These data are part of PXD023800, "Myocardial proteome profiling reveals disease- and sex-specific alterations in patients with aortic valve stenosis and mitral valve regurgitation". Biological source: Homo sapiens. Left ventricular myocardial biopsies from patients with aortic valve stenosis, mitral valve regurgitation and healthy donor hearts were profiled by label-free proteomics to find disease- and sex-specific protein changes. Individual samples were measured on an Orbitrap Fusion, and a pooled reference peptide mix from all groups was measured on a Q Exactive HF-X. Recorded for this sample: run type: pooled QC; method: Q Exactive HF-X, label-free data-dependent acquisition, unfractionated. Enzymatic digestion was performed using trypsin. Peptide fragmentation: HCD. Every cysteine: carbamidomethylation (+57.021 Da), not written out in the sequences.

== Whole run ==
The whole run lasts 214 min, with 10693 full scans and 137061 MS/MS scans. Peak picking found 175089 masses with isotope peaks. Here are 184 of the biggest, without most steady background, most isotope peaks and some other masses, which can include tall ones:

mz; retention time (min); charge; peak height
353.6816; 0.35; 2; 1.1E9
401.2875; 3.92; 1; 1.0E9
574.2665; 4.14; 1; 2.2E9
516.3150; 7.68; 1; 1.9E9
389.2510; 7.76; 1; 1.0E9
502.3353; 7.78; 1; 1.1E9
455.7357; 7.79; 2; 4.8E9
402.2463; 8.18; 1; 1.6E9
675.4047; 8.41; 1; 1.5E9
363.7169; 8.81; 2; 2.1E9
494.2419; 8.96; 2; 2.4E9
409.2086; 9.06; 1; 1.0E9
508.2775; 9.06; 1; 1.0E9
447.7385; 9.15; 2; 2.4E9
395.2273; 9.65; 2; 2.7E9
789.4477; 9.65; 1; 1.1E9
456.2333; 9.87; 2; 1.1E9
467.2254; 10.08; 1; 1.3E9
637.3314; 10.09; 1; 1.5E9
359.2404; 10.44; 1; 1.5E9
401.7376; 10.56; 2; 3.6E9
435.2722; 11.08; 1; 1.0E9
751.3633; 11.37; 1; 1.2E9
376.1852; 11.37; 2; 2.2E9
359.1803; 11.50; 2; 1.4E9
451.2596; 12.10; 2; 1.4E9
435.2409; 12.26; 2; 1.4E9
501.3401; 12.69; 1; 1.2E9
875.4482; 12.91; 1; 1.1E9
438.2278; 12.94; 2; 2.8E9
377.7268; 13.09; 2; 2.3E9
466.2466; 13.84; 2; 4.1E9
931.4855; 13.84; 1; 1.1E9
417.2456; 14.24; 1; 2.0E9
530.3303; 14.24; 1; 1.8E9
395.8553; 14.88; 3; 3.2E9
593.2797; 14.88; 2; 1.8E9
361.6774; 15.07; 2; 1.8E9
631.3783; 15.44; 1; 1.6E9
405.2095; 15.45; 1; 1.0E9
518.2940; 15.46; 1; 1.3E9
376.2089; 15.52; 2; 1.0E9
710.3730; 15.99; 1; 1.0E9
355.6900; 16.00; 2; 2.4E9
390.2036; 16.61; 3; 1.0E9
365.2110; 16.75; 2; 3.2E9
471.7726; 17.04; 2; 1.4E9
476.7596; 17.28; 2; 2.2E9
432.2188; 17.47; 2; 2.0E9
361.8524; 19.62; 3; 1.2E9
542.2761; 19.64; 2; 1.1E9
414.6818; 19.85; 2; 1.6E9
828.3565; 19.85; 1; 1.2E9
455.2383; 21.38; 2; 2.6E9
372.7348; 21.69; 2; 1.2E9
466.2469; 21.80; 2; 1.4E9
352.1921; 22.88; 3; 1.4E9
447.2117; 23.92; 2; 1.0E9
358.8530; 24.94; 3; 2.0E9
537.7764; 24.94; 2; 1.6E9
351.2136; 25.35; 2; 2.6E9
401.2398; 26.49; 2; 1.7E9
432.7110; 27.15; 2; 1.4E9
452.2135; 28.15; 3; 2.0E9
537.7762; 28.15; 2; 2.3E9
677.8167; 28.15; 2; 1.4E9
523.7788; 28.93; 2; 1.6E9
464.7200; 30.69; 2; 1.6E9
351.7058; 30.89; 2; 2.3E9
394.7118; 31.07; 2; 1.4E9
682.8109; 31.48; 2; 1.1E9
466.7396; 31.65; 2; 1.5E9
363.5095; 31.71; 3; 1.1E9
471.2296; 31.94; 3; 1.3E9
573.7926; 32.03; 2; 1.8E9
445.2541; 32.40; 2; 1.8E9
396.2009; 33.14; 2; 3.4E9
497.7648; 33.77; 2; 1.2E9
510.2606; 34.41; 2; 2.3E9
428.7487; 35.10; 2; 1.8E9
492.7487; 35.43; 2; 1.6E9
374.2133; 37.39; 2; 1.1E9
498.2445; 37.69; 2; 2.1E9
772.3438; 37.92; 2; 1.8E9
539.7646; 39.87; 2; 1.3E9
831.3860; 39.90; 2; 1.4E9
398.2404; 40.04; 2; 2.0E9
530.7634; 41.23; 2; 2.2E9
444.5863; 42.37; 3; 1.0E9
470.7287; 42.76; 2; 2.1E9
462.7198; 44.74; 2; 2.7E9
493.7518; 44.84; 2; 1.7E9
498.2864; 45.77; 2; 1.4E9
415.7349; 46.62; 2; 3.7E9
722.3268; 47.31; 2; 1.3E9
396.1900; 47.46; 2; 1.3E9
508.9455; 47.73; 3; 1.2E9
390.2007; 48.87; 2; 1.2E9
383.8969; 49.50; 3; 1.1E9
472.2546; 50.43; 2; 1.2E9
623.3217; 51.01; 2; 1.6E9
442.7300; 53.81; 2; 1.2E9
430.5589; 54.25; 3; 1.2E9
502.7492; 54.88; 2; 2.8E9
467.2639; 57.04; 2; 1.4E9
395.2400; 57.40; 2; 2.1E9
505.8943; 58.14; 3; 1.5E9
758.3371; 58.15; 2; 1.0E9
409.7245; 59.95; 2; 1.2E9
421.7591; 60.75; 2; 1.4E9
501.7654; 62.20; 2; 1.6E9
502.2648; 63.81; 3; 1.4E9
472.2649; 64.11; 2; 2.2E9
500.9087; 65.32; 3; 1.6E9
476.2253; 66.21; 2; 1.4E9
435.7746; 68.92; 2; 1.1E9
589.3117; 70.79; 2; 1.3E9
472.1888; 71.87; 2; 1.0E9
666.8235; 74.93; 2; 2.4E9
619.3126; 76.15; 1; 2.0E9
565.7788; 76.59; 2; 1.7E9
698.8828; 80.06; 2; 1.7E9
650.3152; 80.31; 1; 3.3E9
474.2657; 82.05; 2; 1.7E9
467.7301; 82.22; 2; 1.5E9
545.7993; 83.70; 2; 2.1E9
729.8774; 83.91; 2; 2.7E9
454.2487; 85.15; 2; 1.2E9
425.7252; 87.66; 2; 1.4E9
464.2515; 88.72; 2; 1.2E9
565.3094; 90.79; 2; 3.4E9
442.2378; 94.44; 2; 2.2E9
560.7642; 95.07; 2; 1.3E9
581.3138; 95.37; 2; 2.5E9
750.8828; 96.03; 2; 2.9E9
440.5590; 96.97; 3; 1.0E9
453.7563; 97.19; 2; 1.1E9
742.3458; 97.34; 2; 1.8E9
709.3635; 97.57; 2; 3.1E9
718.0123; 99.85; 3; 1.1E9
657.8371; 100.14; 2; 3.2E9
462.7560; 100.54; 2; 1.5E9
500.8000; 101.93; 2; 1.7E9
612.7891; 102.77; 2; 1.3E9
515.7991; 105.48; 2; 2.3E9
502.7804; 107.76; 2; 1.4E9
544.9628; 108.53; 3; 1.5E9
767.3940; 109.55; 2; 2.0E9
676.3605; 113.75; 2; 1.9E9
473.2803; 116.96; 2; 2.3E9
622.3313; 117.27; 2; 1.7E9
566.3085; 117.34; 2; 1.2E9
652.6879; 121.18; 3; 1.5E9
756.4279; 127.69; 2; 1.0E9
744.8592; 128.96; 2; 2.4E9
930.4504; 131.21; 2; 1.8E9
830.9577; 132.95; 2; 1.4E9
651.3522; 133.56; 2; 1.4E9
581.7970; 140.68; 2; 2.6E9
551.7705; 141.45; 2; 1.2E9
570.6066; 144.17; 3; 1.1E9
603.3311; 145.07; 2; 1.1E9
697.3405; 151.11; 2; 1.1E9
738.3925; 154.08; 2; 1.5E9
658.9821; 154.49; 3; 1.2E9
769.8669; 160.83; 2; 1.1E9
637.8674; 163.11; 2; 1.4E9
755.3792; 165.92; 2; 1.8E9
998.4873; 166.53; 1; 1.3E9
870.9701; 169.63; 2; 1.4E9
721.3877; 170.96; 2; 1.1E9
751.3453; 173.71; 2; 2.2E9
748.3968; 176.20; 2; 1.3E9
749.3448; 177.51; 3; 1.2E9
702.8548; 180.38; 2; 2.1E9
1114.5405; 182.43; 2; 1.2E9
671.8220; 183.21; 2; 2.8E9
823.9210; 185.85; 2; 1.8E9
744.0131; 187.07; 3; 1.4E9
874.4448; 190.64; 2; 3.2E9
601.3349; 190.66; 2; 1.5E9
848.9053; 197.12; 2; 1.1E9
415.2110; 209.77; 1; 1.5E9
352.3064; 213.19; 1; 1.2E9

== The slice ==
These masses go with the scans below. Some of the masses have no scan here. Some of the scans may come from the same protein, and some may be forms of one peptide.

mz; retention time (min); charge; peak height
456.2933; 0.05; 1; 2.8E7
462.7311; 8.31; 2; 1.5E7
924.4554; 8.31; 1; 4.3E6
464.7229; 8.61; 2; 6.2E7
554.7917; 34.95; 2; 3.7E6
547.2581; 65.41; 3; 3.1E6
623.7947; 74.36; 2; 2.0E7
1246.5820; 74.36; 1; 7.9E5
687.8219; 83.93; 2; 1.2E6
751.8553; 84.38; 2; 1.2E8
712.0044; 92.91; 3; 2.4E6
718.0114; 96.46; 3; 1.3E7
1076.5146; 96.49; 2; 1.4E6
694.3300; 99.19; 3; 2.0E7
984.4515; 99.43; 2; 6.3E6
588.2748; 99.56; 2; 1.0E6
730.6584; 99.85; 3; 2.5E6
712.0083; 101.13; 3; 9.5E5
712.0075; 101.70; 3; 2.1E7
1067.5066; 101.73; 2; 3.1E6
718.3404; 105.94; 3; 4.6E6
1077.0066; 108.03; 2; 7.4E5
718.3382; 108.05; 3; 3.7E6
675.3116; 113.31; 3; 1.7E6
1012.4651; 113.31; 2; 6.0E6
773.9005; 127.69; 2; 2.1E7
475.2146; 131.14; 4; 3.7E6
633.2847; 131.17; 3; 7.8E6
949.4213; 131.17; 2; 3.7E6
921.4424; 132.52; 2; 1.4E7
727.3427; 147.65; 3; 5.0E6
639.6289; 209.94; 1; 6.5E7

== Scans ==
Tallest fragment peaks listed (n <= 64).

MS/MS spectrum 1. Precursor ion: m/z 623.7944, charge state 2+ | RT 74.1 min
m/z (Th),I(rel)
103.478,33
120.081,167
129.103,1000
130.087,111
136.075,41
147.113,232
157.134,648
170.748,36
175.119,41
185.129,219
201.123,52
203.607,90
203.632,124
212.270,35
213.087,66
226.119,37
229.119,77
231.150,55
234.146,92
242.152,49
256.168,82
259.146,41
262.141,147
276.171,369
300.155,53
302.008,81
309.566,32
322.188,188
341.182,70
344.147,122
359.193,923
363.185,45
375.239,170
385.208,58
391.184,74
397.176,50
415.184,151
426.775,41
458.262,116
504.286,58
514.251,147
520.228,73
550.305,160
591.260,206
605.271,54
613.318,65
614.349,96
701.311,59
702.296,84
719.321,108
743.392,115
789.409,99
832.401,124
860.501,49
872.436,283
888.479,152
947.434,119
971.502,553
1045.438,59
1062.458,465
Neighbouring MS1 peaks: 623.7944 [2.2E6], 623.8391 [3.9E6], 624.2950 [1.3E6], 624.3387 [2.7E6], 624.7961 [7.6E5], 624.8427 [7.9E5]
Labelled peaks:
147.113 → y1 +K
262.141 → y2 +D
391.184 → y3 +E
520.228 → y4 +E
591.260 → y5 +A
719.321 → y6 +Q
832.401 → y7 +L
947.434 → y8 +D
1062.458 → y9 +D
185.129 → b2 +AL
300.155 → b3 +D
415.184 → b4 +D
129.103 → y1-H2O
130.087 → y1-NH3
701.311 → y6-H2O
702.296 → y6-NH3
1045.438 → y9-NH3
397.176 → b4-H2O
157.134 → a2
344.147 → int. LDD
Best hit: ALDDLQAEEDK
Probability correct: 0.99
Also possible: -
From: Myosin-7 (MYH7, P12883) (or a close relative)

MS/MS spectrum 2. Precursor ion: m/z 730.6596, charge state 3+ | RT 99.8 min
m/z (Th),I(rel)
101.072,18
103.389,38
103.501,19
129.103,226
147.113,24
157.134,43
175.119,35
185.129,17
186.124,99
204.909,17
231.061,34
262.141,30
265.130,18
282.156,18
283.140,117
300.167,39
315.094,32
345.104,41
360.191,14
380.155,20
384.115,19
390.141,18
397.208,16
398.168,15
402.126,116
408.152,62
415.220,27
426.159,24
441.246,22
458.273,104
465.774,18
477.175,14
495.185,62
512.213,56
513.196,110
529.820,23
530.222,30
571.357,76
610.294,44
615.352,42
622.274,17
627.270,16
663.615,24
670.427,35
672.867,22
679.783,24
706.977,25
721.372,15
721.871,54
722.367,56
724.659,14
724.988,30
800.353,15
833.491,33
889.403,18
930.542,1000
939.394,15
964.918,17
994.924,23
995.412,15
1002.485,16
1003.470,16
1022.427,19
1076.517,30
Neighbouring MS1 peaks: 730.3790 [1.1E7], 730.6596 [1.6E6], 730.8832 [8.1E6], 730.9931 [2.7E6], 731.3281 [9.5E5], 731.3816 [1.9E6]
Labelled peaks:
147.113 → y1 +K
262.141 → y2 +D
939.394 → y16²⁺
706.977 → y18³⁺ +LQ
185.129 → b2 +AL
622.274 → b11²⁺
679.783 → b12²⁺ +D
800.353 → b14²⁺ +LQ
964.918 → b17²⁺ +AEE
1022.427 → b18²⁺ +D
129.103 → y1-H2O
994.924 → y17-NH3²⁺
889.403 → b8-NH3
157.134 → a2
724.659 → prec-H2O³⁺
724.988 → prec-NH3³⁺
101.072 → Q immonium
Best hit: ALQEAHQQALDDLQAEEDK with a calcium ion in place of two protons (+37.947 Da) (unlocalised)
Probability correct: 0.40
Also possible: none of these (0.60)
From: Myosin-7 (MYH7, P12883) (or a close relative), if the peptide is right

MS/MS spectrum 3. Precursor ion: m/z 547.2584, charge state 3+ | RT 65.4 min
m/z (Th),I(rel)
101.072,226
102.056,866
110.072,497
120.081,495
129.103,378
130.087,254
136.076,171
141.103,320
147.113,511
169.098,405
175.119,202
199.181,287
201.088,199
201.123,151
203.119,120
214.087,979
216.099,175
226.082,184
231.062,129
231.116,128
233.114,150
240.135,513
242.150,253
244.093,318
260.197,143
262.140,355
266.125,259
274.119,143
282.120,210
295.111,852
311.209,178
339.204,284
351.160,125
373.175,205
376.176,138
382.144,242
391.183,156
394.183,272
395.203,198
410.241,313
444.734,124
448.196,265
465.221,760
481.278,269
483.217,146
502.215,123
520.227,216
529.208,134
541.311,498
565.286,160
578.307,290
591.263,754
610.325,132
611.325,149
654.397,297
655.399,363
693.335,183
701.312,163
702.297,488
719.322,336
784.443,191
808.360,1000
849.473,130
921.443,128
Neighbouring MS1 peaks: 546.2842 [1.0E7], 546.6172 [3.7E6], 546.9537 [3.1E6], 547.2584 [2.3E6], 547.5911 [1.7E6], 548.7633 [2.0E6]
Relative to scan 1, this peptide measures about 393.18 Da heavier. The peaks in common include scan 1's y1, y2, y3, y4, y5 and y6. Moved by the same mass: that scan's b2 to 578.307 (b5 here), b3 to 693.335 (b6 here), b4 to 808.360 (b7 here).
Labelled peaks:
147.113 → y1 +K
262.140 → y2 +D
391.183 → y3 +E
520.227 → y4 +E
591.263 → y5 +A
719.322 → y6 +Q
266.125 → b2 +HQ
394.183 → b3 +Q
465.221 → b4 +A
233.114 → b4²⁺
578.307 → b5 +L
693.335 → b6 +D
808.360 → b7 +D
921.443 → b8 +L
129.103 → y1-H2O
130.087 → y1-NH3
373.175 → y3-H2O
502.215 → y4-H2O
701.312 → y6-H2O
702.297 → y6-NH3
351.160 → y6-H2O²⁺
376.176 → b3-H2O
448.196 → b4-NH3
101.072 → Q immonium
102.056 → E immonium
110.072 → H immonium
Best hit: HQQALDDLQAEEDK
Probability correct: 0.99
Also possible: -
From: Myosin-7 (MYH7, P12883) (or a close relative)

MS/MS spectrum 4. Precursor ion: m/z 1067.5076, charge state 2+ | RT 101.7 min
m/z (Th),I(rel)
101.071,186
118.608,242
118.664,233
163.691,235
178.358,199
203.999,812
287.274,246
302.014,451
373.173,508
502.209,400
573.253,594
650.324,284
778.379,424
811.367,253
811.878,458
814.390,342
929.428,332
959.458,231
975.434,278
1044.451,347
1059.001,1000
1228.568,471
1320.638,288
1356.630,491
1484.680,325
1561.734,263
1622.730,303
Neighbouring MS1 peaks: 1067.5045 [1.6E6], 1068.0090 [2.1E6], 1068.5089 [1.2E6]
Labelled peaks:
373.173 → y3 +ED[Dehydrated]K
502.209 → y4 +E
573.253 → y5 +A
814.390 → y7 +LQ
929.428 → y8 +D
1044.451 → y9 +D
1228.568 → y11 +AL
1356.630 → y12 +Q
1484.680 → y13 +Q
811.367 → y14²⁺ +H
975.434 → y17²⁺ +QEA
650.324 → b6
778.379 → b7 +Q
1320.638 → b12
1561.734 → b14 +LQ
959.458 → b9-H2O
1059.001 → prec-NH3²⁺
101.071 → Q immonium
Best hit: ALQEAHQQALDDLQAEED[Dehydrated]K
Probability correct: 0.55
Also possible: ALQEAHQQALDDLQAEE[Dehydrated]DK (0.25); ALQEAHQQALDDLQAE[Dehydrated]EDK (0.10)
Same sequence; the site is what is uncertain.
From: Myosin-7 (MYH7, P12883) (or a close relative)

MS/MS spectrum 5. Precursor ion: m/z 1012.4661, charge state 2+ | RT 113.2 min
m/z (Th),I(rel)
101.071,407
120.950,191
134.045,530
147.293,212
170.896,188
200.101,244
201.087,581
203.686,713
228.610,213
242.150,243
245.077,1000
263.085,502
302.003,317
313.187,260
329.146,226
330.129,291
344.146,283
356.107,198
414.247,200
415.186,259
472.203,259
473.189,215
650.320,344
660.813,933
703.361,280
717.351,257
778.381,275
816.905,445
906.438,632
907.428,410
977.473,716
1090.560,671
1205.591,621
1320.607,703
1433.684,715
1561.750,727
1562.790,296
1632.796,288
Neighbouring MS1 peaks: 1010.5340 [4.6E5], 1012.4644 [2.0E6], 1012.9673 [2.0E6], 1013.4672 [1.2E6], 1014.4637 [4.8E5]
Labelled peaks:
134.045 → y1 +D
263.085 → y2 +E
313.187 → b3 +ALQ
650.320 → b6 +EAH
778.381 → b7 +Q
906.438 → b8 +Q
977.473 → b9 +A
1090.560 → b10 +L
1205.591 → b11 +D
1320.607 → b12 +D
660.813 → b12²⁺
1433.684 → b13 +L
717.351 → b13²⁺
1561.750 → b14 +Q
1632.796 → b15 +A
816.905 → b15²⁺
245.077 → y2-H2O
200.101 → int. QA
201.087 → int. EA
242.150 → int. LQ
329.146 → int. QEA
330.129 → int. AEE
344.146 → int. LDD
472.203 → int. DDLQ
101.071 → Q immonium
Best hit: ALQEAHQQALDDLQAEED
Probability correct: 0.99
Also possible: -
From: Myosin-7 (MYH7, P12883) (or a close relative)

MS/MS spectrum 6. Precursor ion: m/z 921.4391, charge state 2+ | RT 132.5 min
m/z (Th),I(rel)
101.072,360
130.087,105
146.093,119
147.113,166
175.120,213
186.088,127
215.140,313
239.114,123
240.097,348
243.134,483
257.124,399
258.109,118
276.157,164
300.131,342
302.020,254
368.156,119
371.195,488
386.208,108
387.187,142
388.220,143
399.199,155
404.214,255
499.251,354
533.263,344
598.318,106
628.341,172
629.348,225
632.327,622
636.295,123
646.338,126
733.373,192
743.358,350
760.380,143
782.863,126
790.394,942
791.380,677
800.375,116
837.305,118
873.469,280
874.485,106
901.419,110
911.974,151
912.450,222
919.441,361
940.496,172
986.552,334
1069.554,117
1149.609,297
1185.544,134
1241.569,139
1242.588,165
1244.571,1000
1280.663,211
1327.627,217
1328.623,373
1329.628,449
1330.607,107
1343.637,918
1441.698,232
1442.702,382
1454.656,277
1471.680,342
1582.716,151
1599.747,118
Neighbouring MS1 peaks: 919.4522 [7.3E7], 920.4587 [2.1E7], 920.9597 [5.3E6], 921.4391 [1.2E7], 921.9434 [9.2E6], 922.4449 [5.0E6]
Labelled peaks:
147.113 → y1 +K
276.157 → y2 +E
404.214 → y3 +Q
533.263 → y4 +E
646.338 → y5 +L
733.373 → y6 +S
790.394 → y7 +G
919.441 → y8 +E
1244.571 → y11 +D[Dehydrated]DL
1343.637 → y12 +V
1471.680 → y13 +Q
1599.747 → y14 +Q
800.375 → y14²⁺
243.134 → b2 +LE
371.195 → b3 +Q
499.251 → b4 +Q
598.318 → b5 +V
130.087 → y1-NH3
386.208 → y3-H2O
387.187 → y3-NH3
628.341 → y5-H2O
901.419 → y8-H2O
1454.656 → y13-NH3
1582.716 → y14-NH3
791.380 → y14-H2O²⁺
215.140 → a2
912.450 → prec-H2O²⁺
240.097 → int. EQ-H2O
257.124 → int. QQ
258.109 → int. EQ
101.072 → Q immonium
Best hit: LEQQVD[Dehydrated]DLEGSLEQEK
Probability correct: 0.45
Also possible: LEQQVDD[Dehydrated]LEGSLEQEK (0.45)
Same sequence; the site is what is uncertain.
From: Myosin-7 (MYH7, P12883) (or a close relative)

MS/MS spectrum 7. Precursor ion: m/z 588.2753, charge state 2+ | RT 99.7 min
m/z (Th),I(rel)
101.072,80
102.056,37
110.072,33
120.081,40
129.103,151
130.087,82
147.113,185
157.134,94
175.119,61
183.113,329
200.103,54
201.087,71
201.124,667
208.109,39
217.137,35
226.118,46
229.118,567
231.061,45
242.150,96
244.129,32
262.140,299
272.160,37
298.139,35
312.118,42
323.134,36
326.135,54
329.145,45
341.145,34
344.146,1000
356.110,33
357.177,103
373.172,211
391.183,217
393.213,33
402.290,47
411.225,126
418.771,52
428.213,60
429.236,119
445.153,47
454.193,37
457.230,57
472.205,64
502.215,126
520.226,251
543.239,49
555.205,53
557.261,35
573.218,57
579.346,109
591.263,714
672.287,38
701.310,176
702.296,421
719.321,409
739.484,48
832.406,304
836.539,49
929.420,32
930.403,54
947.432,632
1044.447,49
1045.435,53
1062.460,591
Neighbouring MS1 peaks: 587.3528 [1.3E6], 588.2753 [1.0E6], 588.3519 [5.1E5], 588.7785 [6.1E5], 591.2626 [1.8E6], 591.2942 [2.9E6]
Relative to scan 1, the neutral mass is about 71.04 Da lighter. Recurring here: that scan's y2, y3, y4, y5, y6, y7, y8 and y9. Moved by the same mass: scan 1's b3 to 229.118 (b2 here), b4 to 344.146 (b3 here).
Labelled peaks:
147.113 → y1 +K
262.140 → y2 +D
391.183 → y3 +E
520.226 → y4 +E
591.263 → y5 +A
719.321 → y6 +Q
832.406 → y7 +L
947.432 → y8 +D
1062.460 → y9 +D
229.118 → b2 +LD
344.146 → b3 +D
457.230 → b4 +L
129.103 → y1-H2O
130.087 → y1-NH3
244.129 → y2-H2O
373.172 → y3-H2O
502.215 → y4-H2O
701.310 → y6-H2O
702.296 → y6-NH3
929.420 → y8-H2O
930.403 → y8-NH3
1044.447 → y9-H2O
1045.435 → y9-NH3
326.135 → b3-H2O
201.124 → a2
429.236 → a4
200.103 → int. QA
201.087 → int. AE
231.061 → int. DD
242.150 → int. LQ
329.145 → int. QAE
357.177 → int. DLQ
428.213 → int. DLQA
472.205 → int. DDLQ
101.072 → Q immonium
102.056 → E immonium
Best hit: LDDLQAEEDK
Probability correct: 0.99
Also possible: -
From: Myosin-7 (MYH7, P12883) (or a close relative)

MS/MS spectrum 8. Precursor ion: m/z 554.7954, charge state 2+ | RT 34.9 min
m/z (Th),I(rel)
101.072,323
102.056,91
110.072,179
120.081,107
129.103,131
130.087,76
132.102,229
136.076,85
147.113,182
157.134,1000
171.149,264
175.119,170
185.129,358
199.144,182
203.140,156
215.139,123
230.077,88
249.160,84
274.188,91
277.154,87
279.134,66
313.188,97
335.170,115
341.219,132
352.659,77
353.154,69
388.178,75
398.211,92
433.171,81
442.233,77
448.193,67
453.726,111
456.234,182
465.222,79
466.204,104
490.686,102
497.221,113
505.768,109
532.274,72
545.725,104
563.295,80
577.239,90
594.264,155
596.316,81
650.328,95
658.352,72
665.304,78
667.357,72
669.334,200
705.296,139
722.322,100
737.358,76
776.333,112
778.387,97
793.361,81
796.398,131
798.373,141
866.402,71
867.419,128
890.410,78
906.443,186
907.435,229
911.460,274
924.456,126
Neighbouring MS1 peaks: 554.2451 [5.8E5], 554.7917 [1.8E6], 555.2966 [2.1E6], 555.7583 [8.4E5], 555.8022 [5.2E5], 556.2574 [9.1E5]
Relative to scan 5, the neutral mass is about 915.34 Da lighter. The peaks in common include scan 5's b3, b6, b7 and b8.
Labelled peaks:
132.102 → y1 +L
203.140 → y2 +A
596.316 → y5 +HQQ
667.357 → y6 +A
796.398 → y7 +E
924.456 → y8 +Q
185.129 → b2 +AL
313.188 → b3 +Q
442.233 → b4 +E
650.328 → b6 +AH
778.387 → b7 +Q
906.443 → b8 +Q
453.726 → b8²⁺
907.435 → y8-NH3
157.134 → a2
465.222 → int. AHQQ
466.204 → int. QEAH
101.072 → Q immonium
102.056 → E immonium
110.072 → H immonium
Best hit: ALQEAHQQAL
Probability correct: 0.90
Also possible: -
From: Myosin-7 (MYH7, P12883) (or a close relative)

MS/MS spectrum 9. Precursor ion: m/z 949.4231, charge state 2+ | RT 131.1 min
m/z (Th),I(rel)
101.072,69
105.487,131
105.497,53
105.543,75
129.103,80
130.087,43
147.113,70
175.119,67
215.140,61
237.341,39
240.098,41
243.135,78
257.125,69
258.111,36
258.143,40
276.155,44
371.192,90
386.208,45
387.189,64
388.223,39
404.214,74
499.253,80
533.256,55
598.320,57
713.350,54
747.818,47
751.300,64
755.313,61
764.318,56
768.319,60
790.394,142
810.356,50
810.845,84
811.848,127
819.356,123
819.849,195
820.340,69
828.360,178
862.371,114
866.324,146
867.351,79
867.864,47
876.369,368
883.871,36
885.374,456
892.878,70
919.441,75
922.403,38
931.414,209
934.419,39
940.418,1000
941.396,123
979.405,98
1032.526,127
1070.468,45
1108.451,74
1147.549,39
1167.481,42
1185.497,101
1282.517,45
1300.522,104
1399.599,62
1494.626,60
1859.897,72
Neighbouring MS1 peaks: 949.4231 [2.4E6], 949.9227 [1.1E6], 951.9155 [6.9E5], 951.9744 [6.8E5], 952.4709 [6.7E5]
Labelled peaks:
147.113 → y1 +K
276.155 → y2 +E
404.214 → y3 +Q
533.256 → y4 +E
790.394 → y7 +GSL
919.441 → y8 +E
1032.526 → y9 +L
1185.497 → y10 +D[Cation:Ca]
1300.522 → y11 +D
1399.599 → y12 +V
828.360 → y14²⁺ +QQ
892.878 → y15²⁺ +E
243.135 → b2 +LE
371.192 → b3 +Q
499.253 → b4 +Q
598.320 → b5 +V
713.350 → b6 +D
866.324 → b7 +D[Cation:Ca]
979.405 → b8 +L
1108.451 → b9 +E
1494.626 → b13
129.103 → y1-H2O
130.087 → y1-NH3
258.143 → y2-H2O
386.208 → y3-H2O
387.189 → y3-NH3
1167.481 → y10-H2O
1282.517 → y11-H2O
819.356 → y14-H2O²⁺
819.849 → y14-NH3²⁺
883.871 → y15-H2O²⁺
215.140 → a2
940.418 → prec-H2O²⁺
240.098 → int. EQ-H2O
257.125 → int. QQ
258.111 → int. EQ
101.072 → Q immonium
Best hit: LEQQVDDLEGSLEQEK plus a calcium ion in place of two protons (+37.947 Da), site not determined
Probability correct: 0.90
Also possible: -
From: Myosin-7 (MYH7, P12883) (or a close relative)

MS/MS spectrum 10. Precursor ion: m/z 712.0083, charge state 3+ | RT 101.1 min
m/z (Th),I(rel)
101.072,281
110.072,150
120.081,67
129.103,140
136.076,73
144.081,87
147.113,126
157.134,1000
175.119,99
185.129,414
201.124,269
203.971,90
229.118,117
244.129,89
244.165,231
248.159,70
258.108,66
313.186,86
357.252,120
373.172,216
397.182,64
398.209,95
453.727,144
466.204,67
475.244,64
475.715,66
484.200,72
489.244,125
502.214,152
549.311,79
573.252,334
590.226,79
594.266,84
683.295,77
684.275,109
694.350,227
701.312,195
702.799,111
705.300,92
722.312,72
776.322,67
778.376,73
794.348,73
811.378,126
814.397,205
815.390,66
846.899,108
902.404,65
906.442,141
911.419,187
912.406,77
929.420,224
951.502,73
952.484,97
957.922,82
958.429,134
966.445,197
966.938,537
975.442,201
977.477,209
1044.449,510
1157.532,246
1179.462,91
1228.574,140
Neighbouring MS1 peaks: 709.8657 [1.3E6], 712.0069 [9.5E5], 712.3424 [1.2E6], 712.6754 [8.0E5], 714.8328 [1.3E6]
Against scan 5, the neutral mass is about 110.09 Da heavier. Recurring here: scan 5's b3, b7, b8 and b9. Shifted by that mass: that scan's y1 to 244.129 (y2 here), y2 to 373.172 (y3 here).
Labelled peaks:
147.113 → y1 +K
244.129 → y2 +D[Dehydrated]
373.172 → y3 +E
502.214 → y4 +E
573.252 → y5 +A
701.312 → y6 +Q
814.397 → y7 +L
929.420 → y8 +D
1044.449 → y9 +D
1157.532 → y10 +L
1228.574 → y11 +A
811.378 → y14²⁺ +HQQ
846.899 → y15²⁺ +A
911.419 → y16²⁺ +E
975.442 → y17²⁺ +Q
185.129 → b2 +AL
313.186 → b3 +Q
778.376 → b7
906.442 → b8 +Q
453.727 → b8²⁺
977.477 → b9 +A
489.244 → b9²⁺
129.103 → y1-H2O
484.200 → y4-H2O
683.295 → y6-H2O
684.275 → y6-NH3
912.406 → y8-NH3
902.404 → y16-H2O²⁺
966.445 → y17-H2O²⁺
966.938 → y17-NH3²⁺
157.134 → a2
201.124 → int. LD-CO
229.118 → int. LD
258.108 → int. QE
466.204 → int. QEAH
101.072 → Q immonium
110.072 → H immonium
Best hit: ALQEAHQQALDDLQAEED[Dehydrated]K
Probability correct: 0.75
Also possible: ALQEAHQQALDDLQAEE[Dehydrated]DK (0.10); none of these (0.15)
Same sequence; the site is what is uncertain.
From: Myosin-7 (MYH7, P12883) (or a close relative)

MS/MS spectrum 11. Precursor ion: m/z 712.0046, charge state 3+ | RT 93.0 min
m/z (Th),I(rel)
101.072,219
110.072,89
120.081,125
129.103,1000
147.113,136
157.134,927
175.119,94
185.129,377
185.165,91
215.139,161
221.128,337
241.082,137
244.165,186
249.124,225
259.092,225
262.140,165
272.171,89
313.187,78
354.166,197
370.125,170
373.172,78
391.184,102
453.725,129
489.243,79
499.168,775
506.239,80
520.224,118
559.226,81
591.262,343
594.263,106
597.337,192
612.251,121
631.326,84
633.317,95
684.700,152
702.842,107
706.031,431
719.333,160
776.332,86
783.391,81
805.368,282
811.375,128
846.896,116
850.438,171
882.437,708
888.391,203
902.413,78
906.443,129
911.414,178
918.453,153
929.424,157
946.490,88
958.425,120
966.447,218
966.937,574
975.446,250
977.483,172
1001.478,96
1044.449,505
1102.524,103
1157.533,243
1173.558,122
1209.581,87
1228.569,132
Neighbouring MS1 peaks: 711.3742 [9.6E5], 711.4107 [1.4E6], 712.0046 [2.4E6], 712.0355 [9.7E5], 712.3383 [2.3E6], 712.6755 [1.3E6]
Compared with scan 5, the neutral mass is about 110.07 Da heavier. The peaks in common include scan 5's b3, b8 and b9.
Labelled peaks:
147.113 → y1 +K
262.140 → y2 +D
391.184 → y3 +E
520.224 → y4 +E
591.262 → y5 +A
929.424 → y8 +D[Dehydrated]LQ
1044.449 → y9 +D
1157.533 → y10 +L
1228.569 → y11 +A
811.375 → y14²⁺ +HQQ
846.896 → y15²⁺ +A
911.414 → y16²⁺ +E
975.446 → y17²⁺ +Q
185.129 → b2 +AL
313.187 → b3 +Q
906.443 → b8
453.725 → b8²⁺
977.483 → b9 +A
489.243 → b9²⁺
129.103 → y1-H2O
373.172 → y3-H2O
902.413 → y16-H2O²⁺
966.447 → y17-H2O²⁺
966.937 → y17-NH3²⁺
157.134 → a2
241.082 → int. EE-H2O
259.092 → int. EE
101.072 → Q immonium
110.072 → H immonium
Best hit: ALQEAHQQALDD[Dehydrated]LQAEEDK
Probability correct: 0.85
Also possible: none of these (0.15)
From: Myosin-7 (MYH7, P12883) (or a close relative)

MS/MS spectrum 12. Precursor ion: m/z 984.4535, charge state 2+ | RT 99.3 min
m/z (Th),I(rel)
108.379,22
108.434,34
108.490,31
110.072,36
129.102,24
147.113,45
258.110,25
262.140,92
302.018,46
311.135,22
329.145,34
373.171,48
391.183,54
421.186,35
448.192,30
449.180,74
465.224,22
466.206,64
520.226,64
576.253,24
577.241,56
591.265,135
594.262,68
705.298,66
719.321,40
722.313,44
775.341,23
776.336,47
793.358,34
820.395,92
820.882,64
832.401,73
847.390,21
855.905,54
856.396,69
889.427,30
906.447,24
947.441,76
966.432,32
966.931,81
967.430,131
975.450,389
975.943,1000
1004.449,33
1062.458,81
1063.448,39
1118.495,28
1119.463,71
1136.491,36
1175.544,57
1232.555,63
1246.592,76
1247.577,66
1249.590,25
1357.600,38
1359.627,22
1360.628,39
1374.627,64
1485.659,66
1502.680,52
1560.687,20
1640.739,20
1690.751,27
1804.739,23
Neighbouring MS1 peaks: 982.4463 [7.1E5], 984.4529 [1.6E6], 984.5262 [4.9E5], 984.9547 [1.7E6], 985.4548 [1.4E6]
Against scan 3, the neutral mass is about 328.14 Da heavier. The peaks in common include that scan's y1, y2, y3, y4, y5 and y6. Moved by the same mass: scan 3's b2 to 594.262 (b5 here), b3 to 722.313 (b6 here), b4 to 793.358 (b7 here), b5 to 906.447 (b8 here), b7 to 1136.491 (b10 here).
Labelled peaks:
147.113 → y1 +K
262.140 → y2 +D
391.183 → y3 +E
520.226 → y4 +E
591.265 → y5 +A
719.321 → y6 +Q
832.401 → y7 +L
947.441 → y8 +D
1062.458 → y9 +D
1175.544 → y10 +L
1246.592 → y11 +A
1374.627 → y12 +Q
1502.680 → y13 +Q
820.395 → y14²⁺ +H
855.905 → y15²⁺ +A
258.110 → b2 +QE
329.145 → b3 +A
466.206 → b4 +H
594.262 → b5 +Q
722.313 → b6 +Q
793.358 → b7 +A
906.447 → b8 +L
1136.491 → b10 +DD
1249.590 → b11 +L
129.102 → y1-H2O
373.171 → y3-H2O
1357.600 → y12-NH3
1485.659 → y13-NH3
847.390 → y15-NH3²⁺
311.135 → b3-H2O
448.192 → b4-H2O
449.180 → b4-NH3
576.253 → b5-H2O
577.241 → b5-NH3
705.298 → b6-NH3
775.341 → b7-H2O
776.336 → b7-NH3
889.427 → b8-NH3
1004.449 → b9-NH3
1118.495 → b10-H2O
1119.463 → b10-NH3
1232.555 → b11-NH3
1359.627 → b12-H2O
1360.628 → b12-NH3
1560.687 → b14-NH3
1804.739 → b16-NH3
975.450 → prec-H2O²⁺
975.943 → prec-NH3²⁺
465.224 → int. AHQQ
110.072 → H immonium
Best hit: QEAHQQALDDLQAEEDK
Probability correct: 0.99
Also possible: -
From: Myosin-7 (MYH7, P12883) (or a close relative)

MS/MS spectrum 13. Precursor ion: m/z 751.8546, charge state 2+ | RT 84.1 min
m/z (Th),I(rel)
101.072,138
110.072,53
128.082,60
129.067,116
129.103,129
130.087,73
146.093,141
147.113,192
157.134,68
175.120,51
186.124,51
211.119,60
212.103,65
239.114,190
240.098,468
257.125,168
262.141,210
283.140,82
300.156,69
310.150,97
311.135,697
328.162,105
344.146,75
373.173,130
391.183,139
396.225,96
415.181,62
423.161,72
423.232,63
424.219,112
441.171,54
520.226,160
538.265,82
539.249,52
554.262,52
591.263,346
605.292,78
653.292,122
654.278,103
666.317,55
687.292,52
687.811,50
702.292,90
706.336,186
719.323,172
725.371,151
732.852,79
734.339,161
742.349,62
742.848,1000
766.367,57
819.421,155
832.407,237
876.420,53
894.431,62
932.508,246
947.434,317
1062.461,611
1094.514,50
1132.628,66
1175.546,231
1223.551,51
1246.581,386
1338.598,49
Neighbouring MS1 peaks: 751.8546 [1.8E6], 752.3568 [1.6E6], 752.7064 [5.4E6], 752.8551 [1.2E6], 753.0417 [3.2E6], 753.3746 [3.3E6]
Compared with scan 3, this peptide measures about 137.06 Da lighter. Shared peaks include scan 3's y1, y2, y3, y4, y5 and y6. Moved by the same mass: that scan's b3 to 257.125 (b2 here), b4 to 328.162 (b3 here).
Labelled peaks:
147.113 → y1 +K
262.141 → y2 +D
391.183 → y3 +E
520.226 → y4 +E
591.263 → y5 +A
719.323 → y6 +Q
832.407 → y7 +L
947.434 → y8 +D
1062.461 → y9 +D
1175.546 → y10 +L
1246.581 → y11 +A
257.125 → b2 +QQ
328.162 → b3 +A
129.103 → y1-H2O
130.087 → y1-NH3
373.173 → y3-H2O
702.292 → y6-NH3
239.114 → b2-H2O
240.098 → b2-NH3
310.150 → b3-H2O
311.135 → b3-NH3
423.232 → b4-H2O
424.219 → b4-NH3
538.265 → b5-H2O
539.249 → b5-NH3
653.292 → b6-H2O
654.278 → b6-NH3
894.431 → b8-H2O
1094.514 → b10-H2O
1223.551 → b11-H2O
101.072 → a1
742.848 → prec-H2O²⁺
300.156 → int. ALD
344.146 → int. LDD
415.181 → int. ALDD
Best hit: QQALDDLQAEEDK
Probability correct: 0.99
Also possible: -
From: Myosin-7 (MYH7, P12883) (or a close relative)

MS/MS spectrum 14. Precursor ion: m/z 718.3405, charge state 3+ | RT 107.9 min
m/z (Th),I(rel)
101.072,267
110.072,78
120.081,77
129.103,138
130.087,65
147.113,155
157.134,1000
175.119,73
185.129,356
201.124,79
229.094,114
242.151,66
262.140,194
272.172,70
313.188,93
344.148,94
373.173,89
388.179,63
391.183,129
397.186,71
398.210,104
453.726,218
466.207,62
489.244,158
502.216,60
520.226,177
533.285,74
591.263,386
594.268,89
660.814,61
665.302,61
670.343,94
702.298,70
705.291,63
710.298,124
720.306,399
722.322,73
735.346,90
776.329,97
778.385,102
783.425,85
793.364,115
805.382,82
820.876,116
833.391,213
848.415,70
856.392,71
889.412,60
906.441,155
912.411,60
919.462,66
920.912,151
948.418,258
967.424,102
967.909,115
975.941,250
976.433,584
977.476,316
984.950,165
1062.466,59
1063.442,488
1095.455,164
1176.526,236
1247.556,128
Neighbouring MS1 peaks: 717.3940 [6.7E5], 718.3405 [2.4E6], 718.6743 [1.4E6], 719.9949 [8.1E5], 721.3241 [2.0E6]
Against scan 11, this peptide measures about 19.01 Da heavier. Shared peaks include that scan's b8²⁺, b9, b9²⁺, y1, y2, y3, y4 and y5. Moved by the same mass, divided by the ion's charge: scan 11's y8 to 948.418, y9 to 1063.442, y10 to 1176.526, y11 to 1247.556, y14²⁺ to 820.876.
Labelled peaks:
147.113 → y1 +K
262.140 → y2 +D
391.183 → y3 +E
520.226 → y4 +E
591.263 → y5 +A
720.306 → y6 +Q[Deamidated]
833.391 → y7 +L
948.418 → y8 +D
1063.442 → y9 +D
1176.526 → y10 +L
1247.556 → y11 +A
820.876 → y14²⁺ +HQQ
856.392 → y15²⁺ +A
920.912 → y16²⁺ +E
984.950 → y17²⁺ +Q
185.129 → b2 +AL
313.188 → b3 +Q
778.385 → b7
906.441 → b8 +Q
453.726 → b8²⁺
977.476 → b9 +A
489.244 → b9²⁺
660.814 → b12²⁺ +LDD
129.103 → y1-H2O
130.087 → y1-NH3
373.173 → y3-H2O
502.216 → y4-H2O
702.298 → y6-H2O
912.411 → y16-NH3²⁺
975.941 → y17-H2O²⁺
976.433 → y17-NH3²⁺
889.412 → b8-NH3
157.134 → a2
242.151 → int. LQ
344.148 → int. LDD
466.207 → int. QEAH
101.072 → Q immonium
110.072 → H immonium
Best hit: ALQEAHQQALDDLQ[Deamidated]AEEDK
Probability correct: 0.99
Also possible: -
From: Myosin-7 (MYH7, P12883) (or a close relative)

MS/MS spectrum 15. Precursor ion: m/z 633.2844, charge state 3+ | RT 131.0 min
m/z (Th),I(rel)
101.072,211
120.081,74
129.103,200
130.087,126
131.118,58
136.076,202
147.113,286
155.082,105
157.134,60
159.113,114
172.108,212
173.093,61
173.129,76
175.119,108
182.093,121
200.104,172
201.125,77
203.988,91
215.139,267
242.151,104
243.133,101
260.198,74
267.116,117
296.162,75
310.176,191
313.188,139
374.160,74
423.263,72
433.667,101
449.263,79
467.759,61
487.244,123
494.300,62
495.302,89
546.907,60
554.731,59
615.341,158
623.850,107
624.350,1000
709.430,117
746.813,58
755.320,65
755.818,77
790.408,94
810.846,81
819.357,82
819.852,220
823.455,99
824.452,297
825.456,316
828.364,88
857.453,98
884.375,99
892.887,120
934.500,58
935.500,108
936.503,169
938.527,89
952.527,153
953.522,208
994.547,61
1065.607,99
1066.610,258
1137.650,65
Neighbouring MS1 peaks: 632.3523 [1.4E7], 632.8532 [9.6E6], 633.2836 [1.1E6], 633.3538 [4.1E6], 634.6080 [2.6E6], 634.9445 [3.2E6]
Labelled peaks:
147.113 → y1 +K
790.408 → y7
828.364 → y14²⁺
892.887 → y15²⁺ +E
243.133 → b2 +LE
129.103 → y1-H2O
130.087 → y1-NH3
755.320 → y13-H2O²⁺
755.818 → y13-NH3²⁺
819.357 → y14-H2O²⁺
819.852 → y14-NH3²⁺
884.375 → y15-NH3²⁺
215.139 → a2
101.072 → Q immonium
Best hit: LEQQVDDLEGSLEQEK + a calcium ion in place of two protons (+37.947 Da) (site open)
Probability correct: 0.40
Also possible: none of these (0.60)
From: Myosin-7 (MYH7, P12883) (or a close relative), if the peptide is right

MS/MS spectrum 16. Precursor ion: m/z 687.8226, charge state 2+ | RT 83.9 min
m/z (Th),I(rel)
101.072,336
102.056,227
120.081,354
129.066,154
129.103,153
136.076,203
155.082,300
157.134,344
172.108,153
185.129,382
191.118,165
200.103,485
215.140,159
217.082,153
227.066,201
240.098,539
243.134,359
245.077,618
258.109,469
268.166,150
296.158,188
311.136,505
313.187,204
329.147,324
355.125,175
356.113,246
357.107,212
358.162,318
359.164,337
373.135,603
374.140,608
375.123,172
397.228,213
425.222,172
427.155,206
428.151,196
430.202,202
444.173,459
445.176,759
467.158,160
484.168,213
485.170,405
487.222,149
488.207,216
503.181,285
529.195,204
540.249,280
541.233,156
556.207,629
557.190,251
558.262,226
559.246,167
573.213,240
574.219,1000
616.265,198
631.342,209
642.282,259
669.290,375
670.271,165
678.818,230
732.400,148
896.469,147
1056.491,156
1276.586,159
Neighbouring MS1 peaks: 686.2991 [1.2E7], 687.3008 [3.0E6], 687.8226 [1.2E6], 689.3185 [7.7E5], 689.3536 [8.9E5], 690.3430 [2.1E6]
Labelled peaks: -
Best hit: none found

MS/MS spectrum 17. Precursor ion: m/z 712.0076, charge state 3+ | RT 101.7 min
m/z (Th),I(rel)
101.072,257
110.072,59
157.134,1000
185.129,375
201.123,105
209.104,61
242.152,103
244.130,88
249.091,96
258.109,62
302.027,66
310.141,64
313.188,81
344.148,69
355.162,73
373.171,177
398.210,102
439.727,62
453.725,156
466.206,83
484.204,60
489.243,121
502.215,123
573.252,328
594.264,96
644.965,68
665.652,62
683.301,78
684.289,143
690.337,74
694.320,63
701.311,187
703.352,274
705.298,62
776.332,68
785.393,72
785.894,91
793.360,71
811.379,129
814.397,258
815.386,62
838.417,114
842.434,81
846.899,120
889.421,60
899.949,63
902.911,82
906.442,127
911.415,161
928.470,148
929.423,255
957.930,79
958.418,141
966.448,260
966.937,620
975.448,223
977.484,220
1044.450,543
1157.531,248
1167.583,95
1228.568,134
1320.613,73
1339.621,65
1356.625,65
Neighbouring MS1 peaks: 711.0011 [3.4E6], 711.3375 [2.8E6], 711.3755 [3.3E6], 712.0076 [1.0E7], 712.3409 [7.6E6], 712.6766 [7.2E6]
Same precursor as scan 11, but 9 min later. A modification may sit on another residue here, which would move the fragments between the two sites. Recurring here: that scan's y8, y9, y10, y11, y14²⁺, y15²⁺, y16²⁺ and y17²⁺.
Labelled peaks:
244.130 → y2 +D[Dehydrated]K
373.171 → y3 +E
502.215 → y4 +E
573.252 → y5 +A
701.311 → y6 +Q
814.397 → y7 +L
929.423 → y8 +D
1044.450 → y9 +D
1157.531 → y10 +L
1228.568 → y11 +A
1356.625 → y12 +Q
811.379 → y14²⁺ +HQ
846.899 → y15²⁺ +A
911.415 → y16²⁺ +E
975.448 → y17²⁺ +Q
185.129 → b2 +AL
313.188 → b3 +Q
906.442 → b8
453.725 → b8²⁺
977.484 → b9 +A
489.243 → b9²⁺
1320.613 → b12 +LDD
355.162 → y3-H2O
484.204 → y4-H2O
683.301 → y6-H2O
684.289 → y6-NH3
902.911 → y16-NH3²⁺
966.448 → y17-H2O²⁺
966.937 → y17-NH3²⁺
889.421 → b8-NH3
157.134 → a2
209.104 → int. AH
242.152 → int. LQ
258.109 → int. QE
344.148 → int. LDD
466.206 → int. QEAH
101.072 → Q immonium
110.072 → H immonium
Best hit: ALQEAHQQALDDLQAEED[Dehydrated]K
Probability correct: 0.80
Also possible: ALQEAHQQALDDLQAEE[Dehydrated]DK (0.10)
Same sequence; the site is what is uncertain.
From: Myosin-7 (MYH7, P12883) (or a close relative)

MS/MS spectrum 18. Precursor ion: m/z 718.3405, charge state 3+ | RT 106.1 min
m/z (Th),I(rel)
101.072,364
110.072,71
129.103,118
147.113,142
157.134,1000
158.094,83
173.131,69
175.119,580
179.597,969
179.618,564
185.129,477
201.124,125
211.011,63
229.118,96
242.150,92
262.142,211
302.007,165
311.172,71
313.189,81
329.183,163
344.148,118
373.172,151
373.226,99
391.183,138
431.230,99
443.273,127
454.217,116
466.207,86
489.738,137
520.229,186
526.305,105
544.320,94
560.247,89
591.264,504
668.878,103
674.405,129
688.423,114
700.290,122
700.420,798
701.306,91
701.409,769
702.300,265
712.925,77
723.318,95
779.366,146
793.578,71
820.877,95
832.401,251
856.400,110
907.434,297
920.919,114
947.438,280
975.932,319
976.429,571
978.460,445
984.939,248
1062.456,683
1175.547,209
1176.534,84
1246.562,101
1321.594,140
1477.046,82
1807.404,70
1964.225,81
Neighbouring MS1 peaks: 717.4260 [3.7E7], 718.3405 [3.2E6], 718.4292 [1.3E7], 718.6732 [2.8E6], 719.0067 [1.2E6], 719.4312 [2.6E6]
The same precursor as scan 14, but 2 min earlier. A modification may sit on another residue here, which would move the fragments between the two sites. Shared peaks include that scan's y2, y3, y4, y5, y14²⁺, y15²⁺, y16²⁺ and y17²⁺.
Labelled peaks:
147.113 → y1 +K
262.142 → y2 +D
391.183 → y3 +E
520.229 → y4 +E
591.264 → y5 +A
832.401 → y7 +LQ
947.438 → y8 +D
1062.456 → y9 +D
1175.547 → y10 +L
1246.562 → y11 +A
820.877 → y14²⁺ +HQ[Deamidated]Q
856.400 → y15²⁺ +A
920.919 → y16²⁺ +E
984.939 → y17²⁺ +Q
185.129 → b2 +AL
313.189 → b3 +Q
779.366 → b7
907.434 → b8 +Q
454.217 → b8²⁺
978.460 → b9 +A
489.738 → b9²⁺
1321.594 → b12 +LDD
129.103 → y1-H2O
373.172 → y3-H2O
701.306 → y6-H2O
702.300 → y6-NH3
975.932 → y17-H2O²⁺
976.429 → y17-NH3²⁺
157.134 → a2
201.124 → int. LD-CO
229.118 → int. LD
242.150 → int. LQ
344.148 → int. LDD
466.207 → int. QEAH
101.072 → Q immonium
110.072 → H immonium
Best hit: ALQEAHQ[Deamidated]QALDDLQAEEDK
Probability correct: 0.95
Also possible: -
From: Myosin-7 (MYH7, P12883) (or a close relative)

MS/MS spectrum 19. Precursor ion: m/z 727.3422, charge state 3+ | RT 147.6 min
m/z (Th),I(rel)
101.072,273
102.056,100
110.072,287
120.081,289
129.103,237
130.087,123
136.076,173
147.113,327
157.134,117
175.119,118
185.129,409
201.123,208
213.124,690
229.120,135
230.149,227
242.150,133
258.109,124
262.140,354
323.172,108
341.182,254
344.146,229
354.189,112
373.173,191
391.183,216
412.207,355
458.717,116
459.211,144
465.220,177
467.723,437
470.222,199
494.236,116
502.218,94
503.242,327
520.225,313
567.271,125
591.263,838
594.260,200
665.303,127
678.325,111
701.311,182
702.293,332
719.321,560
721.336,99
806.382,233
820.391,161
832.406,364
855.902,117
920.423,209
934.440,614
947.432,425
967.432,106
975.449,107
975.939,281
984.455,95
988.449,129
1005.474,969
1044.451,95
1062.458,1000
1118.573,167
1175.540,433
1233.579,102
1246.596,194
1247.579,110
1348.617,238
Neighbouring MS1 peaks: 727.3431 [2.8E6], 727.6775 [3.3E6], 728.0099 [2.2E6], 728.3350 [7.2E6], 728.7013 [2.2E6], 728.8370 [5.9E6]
Against scan 14, the neutral mass is about 27.01 Da heavier. Shared peaks include that scan's y1, y2, y3, y4 and y5.
Labelled peaks:
147.113 → y1 +K
262.140 → y2 +D
391.183 → y3 +E
520.225 → y4 +E
591.263 → y5 +A
719.321 → y6 +Q
832.406 → y7 +L
947.432 → y8 +D
1062.458 → y9 +D
1175.540 → y10 +L
855.902 → y15²⁺
920.423 → y16²⁺ +E
984.455 → y17²⁺ +Q
213.124 → b2 +[Formyl]-AL
341.182 → b3 +Q
470.222 → b4 +E
678.325 → b6 +AH
806.382 → b7 +Q
934.440 → b8 +Q
467.723 → b8²⁺
1005.474 → b9 +A
503.242 → b9²⁺
1233.579 → b11 +LD
1348.617 → b12 +D
129.103 → y1-H2O
130.087 → y1-NH3
373.173 → y3-H2O
502.218 → y4-H2O
701.311 → y6-H2O
702.293 → y6-NH3
1044.451 → y9-H2O
975.449 → y17-H2O²⁺
975.939 → y17-NH3²⁺
323.172 → b3-H2O
458.717 → b8-H2O²⁺
459.211 → b8-NH3²⁺
988.449 → b9-NH3
494.236 → b9-H2O²⁺
185.129 → a2
721.336 → prec-H2O³⁺
201.123 → int. LD-CO
229.120 → int. LD
242.150 → int. LQ
258.109 → int. QE
344.146 → int. LDD
465.220 → int. AHQQ
101.072 → Q immonium
102.056 → E immonium
110.072 → H immonium
Best hit: [Formyl]-ALQEAHQQALDDLQAEEDK
Probability correct: 0.60
Also possible: none of these (0.40)
From: Myosin-7 (MYH7, P12883) (or a close relative), if the peptide is right

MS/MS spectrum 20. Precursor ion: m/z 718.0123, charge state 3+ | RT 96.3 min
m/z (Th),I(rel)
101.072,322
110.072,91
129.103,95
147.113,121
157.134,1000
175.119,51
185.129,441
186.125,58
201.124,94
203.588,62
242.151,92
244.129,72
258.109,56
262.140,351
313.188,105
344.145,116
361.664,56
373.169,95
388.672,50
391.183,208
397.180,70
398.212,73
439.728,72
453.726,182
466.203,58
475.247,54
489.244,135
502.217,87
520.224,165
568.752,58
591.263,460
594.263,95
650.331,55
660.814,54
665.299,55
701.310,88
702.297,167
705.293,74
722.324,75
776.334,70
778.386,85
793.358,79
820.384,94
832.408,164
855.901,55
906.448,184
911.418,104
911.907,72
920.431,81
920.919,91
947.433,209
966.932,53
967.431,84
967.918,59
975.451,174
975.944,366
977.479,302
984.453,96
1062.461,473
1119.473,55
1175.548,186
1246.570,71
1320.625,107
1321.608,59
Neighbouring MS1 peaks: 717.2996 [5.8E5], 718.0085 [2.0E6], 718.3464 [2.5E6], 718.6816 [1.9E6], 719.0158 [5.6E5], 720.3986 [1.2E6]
Against scan 14, the neutral mass is about 0.98 Da lighter. Recurring here: that scan's b9, b9²⁺, b12²⁺, y1, y2, y3, y4 and y5. Shifted by that mass, divided by the ion's charge: scan 14's y7 to 832.408, y8 to 947.433, y9 to 1062.461, y10 to 1175.548, y14²⁺ to 820.384.
Labelled peaks:
147.113 → y1 +K
262.140 → y2 +D
391.183 → y3 +E
520.224 → y4 +E
591.263 → y5 +A
832.408 → y7 +LQ
947.433 → y8 +D
1062.461 → y9 +D
1175.548 → y10 +L
820.384 → y14²⁺
855.901 → y15²⁺ +A
920.431 → y16²⁺ +E
984.453 → y17²⁺ +Q
185.129 → b2 +AL
313.188 → b3 +Q
650.331 → b6 +EAH
778.386 → b7 +Q
906.448 → b8 +Q
453.726 → b8²⁺
977.479 → b9 +A
489.244 → b9²⁺
1320.625 → b12 +LDD
660.814 → b12²⁺
129.103 → y1-H2O
244.129 → y2-H2O
373.169 → y3-H2O
502.217 → y4-H2O
701.310 → y6-H2O
702.297 → y6-NH3
911.418 → y16-H2O²⁺
911.907 → y16-NH3²⁺
975.451 → y17-H2O²⁺
975.944 → y17-NH3²⁺
157.134 → a2
242.151 → int. LQ
258.109 → int. QE
344.145 → int. LDD
466.203 → int. QEAH
101.072 → Q immonium
110.072 → H immonium
Best hit: ALQEAHQQALDDLQAEEDK
Probability correct: 0.99
Also possible: -
From: Myosin-7 (MYH7, P12883) (or a close relative)

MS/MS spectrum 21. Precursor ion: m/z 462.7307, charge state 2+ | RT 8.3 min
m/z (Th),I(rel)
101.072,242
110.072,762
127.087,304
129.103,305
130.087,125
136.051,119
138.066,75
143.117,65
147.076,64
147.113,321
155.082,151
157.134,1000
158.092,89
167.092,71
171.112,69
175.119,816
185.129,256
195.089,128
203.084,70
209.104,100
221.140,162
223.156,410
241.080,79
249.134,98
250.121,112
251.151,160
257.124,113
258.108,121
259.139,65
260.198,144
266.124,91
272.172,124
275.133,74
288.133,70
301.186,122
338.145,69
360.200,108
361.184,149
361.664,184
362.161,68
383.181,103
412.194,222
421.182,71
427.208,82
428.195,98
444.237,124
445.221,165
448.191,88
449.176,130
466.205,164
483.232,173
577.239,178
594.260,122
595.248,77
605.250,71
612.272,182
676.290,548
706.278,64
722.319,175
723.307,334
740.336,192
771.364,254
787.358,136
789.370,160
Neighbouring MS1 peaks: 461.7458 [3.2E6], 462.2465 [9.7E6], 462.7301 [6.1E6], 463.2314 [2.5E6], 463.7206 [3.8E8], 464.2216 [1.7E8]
Relative to scan 8, this peptide measures about 184.13 Da lighter. Recurring here: that scan's b2. Shifted by that mass: scan 8's y5 to 412.194 (y3 here), y6 to 483.232 (y4 here), y7 to 612.272 (y5 here), y8 to 740.336 (y6 here).
Labelled peaks:
147.076 → y1 +Q
275.133 → y2 +Q
412.194 → y3 +H
483.232 → y4 +A
612.272 → y5 +E
740.336 → y6 +Q
427.208 → y7²⁺ +L
185.129 → b2 +AL
257.124 → y2-H2O
258.108 → y2-NH3
466.205 → y4-NH3
594.260 → y5-H2O
595.248 → y5-NH3
722.319 → y6-H2O
723.307 → y6-NH3
361.664 → y6-H2O²⁺
362.161 → y6-NH3²⁺
157.134 → a2
338.145 → int. EAH
101.072 → Q immonium
110.072 → H immonium
Best hit: ALQEAHQQ
Probability correct: 0.99
Also possible: -
From: Myosin-7 (MYH7, P12883) (or a close relative)

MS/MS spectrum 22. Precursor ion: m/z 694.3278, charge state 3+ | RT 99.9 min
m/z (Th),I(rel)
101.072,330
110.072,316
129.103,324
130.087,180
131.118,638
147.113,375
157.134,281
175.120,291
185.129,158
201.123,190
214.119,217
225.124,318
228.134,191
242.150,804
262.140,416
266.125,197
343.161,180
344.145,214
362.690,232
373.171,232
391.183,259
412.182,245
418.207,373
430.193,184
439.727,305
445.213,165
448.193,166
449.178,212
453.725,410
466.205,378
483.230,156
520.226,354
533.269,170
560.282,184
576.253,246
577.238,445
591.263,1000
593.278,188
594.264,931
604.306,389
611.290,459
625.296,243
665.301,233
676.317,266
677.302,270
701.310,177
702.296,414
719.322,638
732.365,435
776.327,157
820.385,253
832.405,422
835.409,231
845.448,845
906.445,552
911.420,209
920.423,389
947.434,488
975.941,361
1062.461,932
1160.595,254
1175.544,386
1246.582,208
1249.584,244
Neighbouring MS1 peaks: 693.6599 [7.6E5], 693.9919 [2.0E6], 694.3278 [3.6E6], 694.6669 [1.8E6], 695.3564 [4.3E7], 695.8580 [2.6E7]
Compared with scan 20, the neutral mass is about 71.05 Da lighter. Recurring here: that scan's y4, y5, y7, y8, y9, y10, y14²⁺ and y16²⁺. Moved by the same mass, divided by the ion's charge: that scan's b8 to 835.409 (b7 here), b8²⁺ to 418.207 (b7²⁺ here), b9 to 906.445 (b8 here), b9²⁺ to 453.725 (b8²⁺ here), b12 to 1249.584 (b11 here).
Labelled peaks:
147.113 → y1 +K
262.140 → y2 +D
391.183 → y3 +E
520.226 → y4 +E
591.263 → y5 +A
719.322 → y6 +Q
832.405 → y7 +L
947.434 → y8 +D
1062.461 → y9 +D
1175.544 → y10 +L
1246.582 → y11 +A
820.385 → y14²⁺ +HQQ
920.423 → y16²⁺ +EA
242.150 → b2 +LQ
835.409 → b7
418.207 → b7²⁺
906.445 → b8 +A
453.725 → b8²⁺
1249.584 → b11 +LDD
625.296 → b11²⁺
129.103 → y1-H2O
130.087 → y1-NH3
373.171 → y3-H2O
701.310 → y6-H2O
702.296 → y6-NH3
911.420 → y16-H2O²⁺
975.941 → y17-NH3²⁺
225.124 → b2-NH3
445.213 → b8-NH3²⁺
157.134 → int. AL-CO
185.129 → int. AL
266.125 → int. HQ
344.145 → int. LDD
466.205 → int. QEAH
101.072 → Q immonium
110.072 → H immonium
Best hit: LQEAHQQALDDLQAEEDK
Probability correct: 0.90
Also possible: -
From: Myosin-7 (MYH7, P12883) (or a close relative)

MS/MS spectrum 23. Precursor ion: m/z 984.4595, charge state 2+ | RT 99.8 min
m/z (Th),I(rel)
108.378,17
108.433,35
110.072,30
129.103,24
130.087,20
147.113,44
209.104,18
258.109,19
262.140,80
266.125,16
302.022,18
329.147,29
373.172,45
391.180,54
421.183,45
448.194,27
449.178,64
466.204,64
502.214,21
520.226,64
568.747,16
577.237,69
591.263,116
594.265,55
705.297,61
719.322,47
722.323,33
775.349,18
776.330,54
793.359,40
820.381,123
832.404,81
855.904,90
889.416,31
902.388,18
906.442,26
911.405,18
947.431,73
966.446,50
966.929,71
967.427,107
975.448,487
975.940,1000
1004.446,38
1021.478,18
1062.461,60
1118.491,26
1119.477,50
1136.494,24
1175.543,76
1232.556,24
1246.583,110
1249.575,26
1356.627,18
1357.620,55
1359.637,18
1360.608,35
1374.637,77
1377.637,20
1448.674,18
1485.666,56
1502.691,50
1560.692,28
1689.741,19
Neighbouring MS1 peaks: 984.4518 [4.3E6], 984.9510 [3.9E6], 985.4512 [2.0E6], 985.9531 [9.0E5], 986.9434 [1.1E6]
Same precursor as scan 12. Shared peaks include scan 12's y8, y9, y10, y11, y12, y13, y14²⁺ and y15²⁺.
Labelled peaks:
147.113 → y1 +K
262.140 → y2 +D
391.180 → y3 +E
520.226 → y4 +E
591.263 → y5 +A
719.322 → y6 +Q
832.404 → y7 +L
947.431 → y8 +D
1062.461 → y9 +D
1175.543 → y10 +L
1246.583 → y11 +A
1374.637 → y12 +Q
1502.691 → y13 +Q
820.381 → y14²⁺ +H
855.904 → y15²⁺ +A
258.109 → b2 +QE
329.147 → b3 +A
466.204 → b4 +H
594.265 → b5 +Q
722.323 → b6 +Q
793.359 → b7 +A
906.442 → b8 +L
1021.478 → b9 +D
1136.494 → b10 +D
568.747 → b10²⁺
1249.575 → b11 +L
1377.637 → b12 +Q
1448.674 → b13 +A
911.405 → b16²⁺ +EED
129.103 → y1-H2O
130.087 → y1-NH3
373.172 → y3-H2O
502.214 → y4-H2O
1356.627 → y12-H2O
1357.620 → y12-NH3
1485.666 → y13-NH3
448.194 → b4-H2O
449.178 → b4-NH3
577.237 → b5-NH3
705.297 → b6-NH3
775.349 → b7-H2O
776.330 → b7-NH3
889.416 → b8-NH3
1004.446 → b9-NH3
1118.491 → b10-H2O
1119.477 → b10-NH3
1232.556 → b11-NH3
1359.637 → b12-H2O
1360.608 → b12-NH3
1560.692 → b14-NH3
1689.741 → b15-NH3
902.388 → b16-H2O²⁺
975.448 → prec-H2O²⁺
975.940 → prec-NH3²⁺
209.104 → int. AH
266.125 → int. HQ
110.072 → H immonium
Best hit: QEAHQQALDDLQAEEDK
Probability correct: 0.90
Also possible: -
From: Myosin-7 (MYH7, P12883) (or a close relative)

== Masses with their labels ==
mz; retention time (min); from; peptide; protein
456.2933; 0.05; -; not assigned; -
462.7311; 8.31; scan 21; ALQEAHQQ; MYH7 (or a close relative)
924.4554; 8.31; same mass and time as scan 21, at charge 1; ALQEAHQQ; MYH7 (or a close relative)
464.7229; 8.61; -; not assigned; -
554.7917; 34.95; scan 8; ALQEAHQQAL; MYH7 (or a close relative)
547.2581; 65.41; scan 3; HQQALDDLQAEEDK; MYH7 (or a close relative)
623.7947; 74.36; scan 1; ALDDLQAEEDK; MYH7 (or a close relative)
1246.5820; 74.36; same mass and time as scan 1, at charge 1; ALDDLQAEEDK; MYH7 (or a close relative)
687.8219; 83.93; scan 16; not assigned; -
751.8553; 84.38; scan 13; QQALDDLQAEEDK; MYH7 (or a close relative)
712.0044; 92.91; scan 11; ALQEAHQQALDD[Dehydrated]LQAEEDK; MYH7 (or a close relative)
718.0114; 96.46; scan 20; ALQEAHQQALDDLQAEEDK; MYH7 (or a close relative)
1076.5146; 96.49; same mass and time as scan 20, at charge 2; ALQEAHQQALDDLQAEEDK; MYH7 (or a close relative)
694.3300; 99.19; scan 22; LQEAHQQALDDLQAEEDK; MYH7 (or a close relative)
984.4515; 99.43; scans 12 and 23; QEAHQQALDDLQAEEDK; MYH7 (or a close relative)
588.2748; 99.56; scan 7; LDDLQAEEDK; MYH7 (or a close relative)
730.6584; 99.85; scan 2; ALQEAHQQALDDLQAEEDK + a calcium ion in place of two protons (+37.947 Da) (site open) (only a guess); MYH7 (or a close relative), if the peptide is right
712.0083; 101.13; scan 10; ALQEAHQQALDDLQAEED[Dehydrated]K (site uncertain); MYH7 (or a close relative)
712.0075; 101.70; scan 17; ALQEAHQQALDDLQAEED[Dehydrated]K (site uncertain); MYH7 (or a close relative)
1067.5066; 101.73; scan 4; ALQEAHQQALDDLQAEED[Dehydrated]K (site uncertain); MYH7 (or a close relative)
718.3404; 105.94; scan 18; ALQEAHQ[Deamidated]QALDDLQAEEDK; MYH7 (or a close relative)
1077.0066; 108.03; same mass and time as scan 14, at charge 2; ALQEAHQQALDDLQ[Deamidated]AEEDK; MYH7 (or a close relative)
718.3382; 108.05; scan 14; ALQEAHQQALDDLQ[Deamidated]AEEDK; MYH7 (or a close relative)
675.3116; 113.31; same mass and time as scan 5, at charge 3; ALQEAHQQALDDLQAEED; MYH7 (or a close relative)
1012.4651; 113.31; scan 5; ALQEAHQQALDDLQAEED; MYH7 (or a close relative)
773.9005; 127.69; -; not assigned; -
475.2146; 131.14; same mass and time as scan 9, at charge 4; LEQQVDDLEGSLEQEK plus a calcium ion in place of two protons (+37.947 Da), site not determined; MYH7 (or a close relative)
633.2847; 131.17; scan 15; LEQQVDDLEGSLEQEK + a calcium ion in place of two protons (+37.947 Da) (site open) (only a guess); MYH7 (or a close relative), if the peptide is right
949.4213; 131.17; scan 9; LEQQVDDLEGSLEQEK + a calcium ion in place of two protons (+37.947 Da) (site open); MYH7 (or a close relative)
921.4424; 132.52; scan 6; LEQQVD[Dehydrated]DLEGSLEQEK (site uncertain); MYH7 (or a close relative)
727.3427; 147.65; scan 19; [Formyl]-ALQEAHQQALDDLQAEEDK (uncertain); MYH7 (or a close relative), if the peptide is right
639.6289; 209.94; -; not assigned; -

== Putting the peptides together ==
- Scans 1, 3, 4, 5, 6, 7, 8, 9, 10, 11, 12, 13, 14, 17, 18, 20, 21, 22 and 23: 11 peptides of Myosin-7 (MYH7, P12883). These scans cover residues 998-1016 and 1027-1042 of its 1935 residues. Each could also come from a close relative. Scans 2, 15 and 19 may belong here too.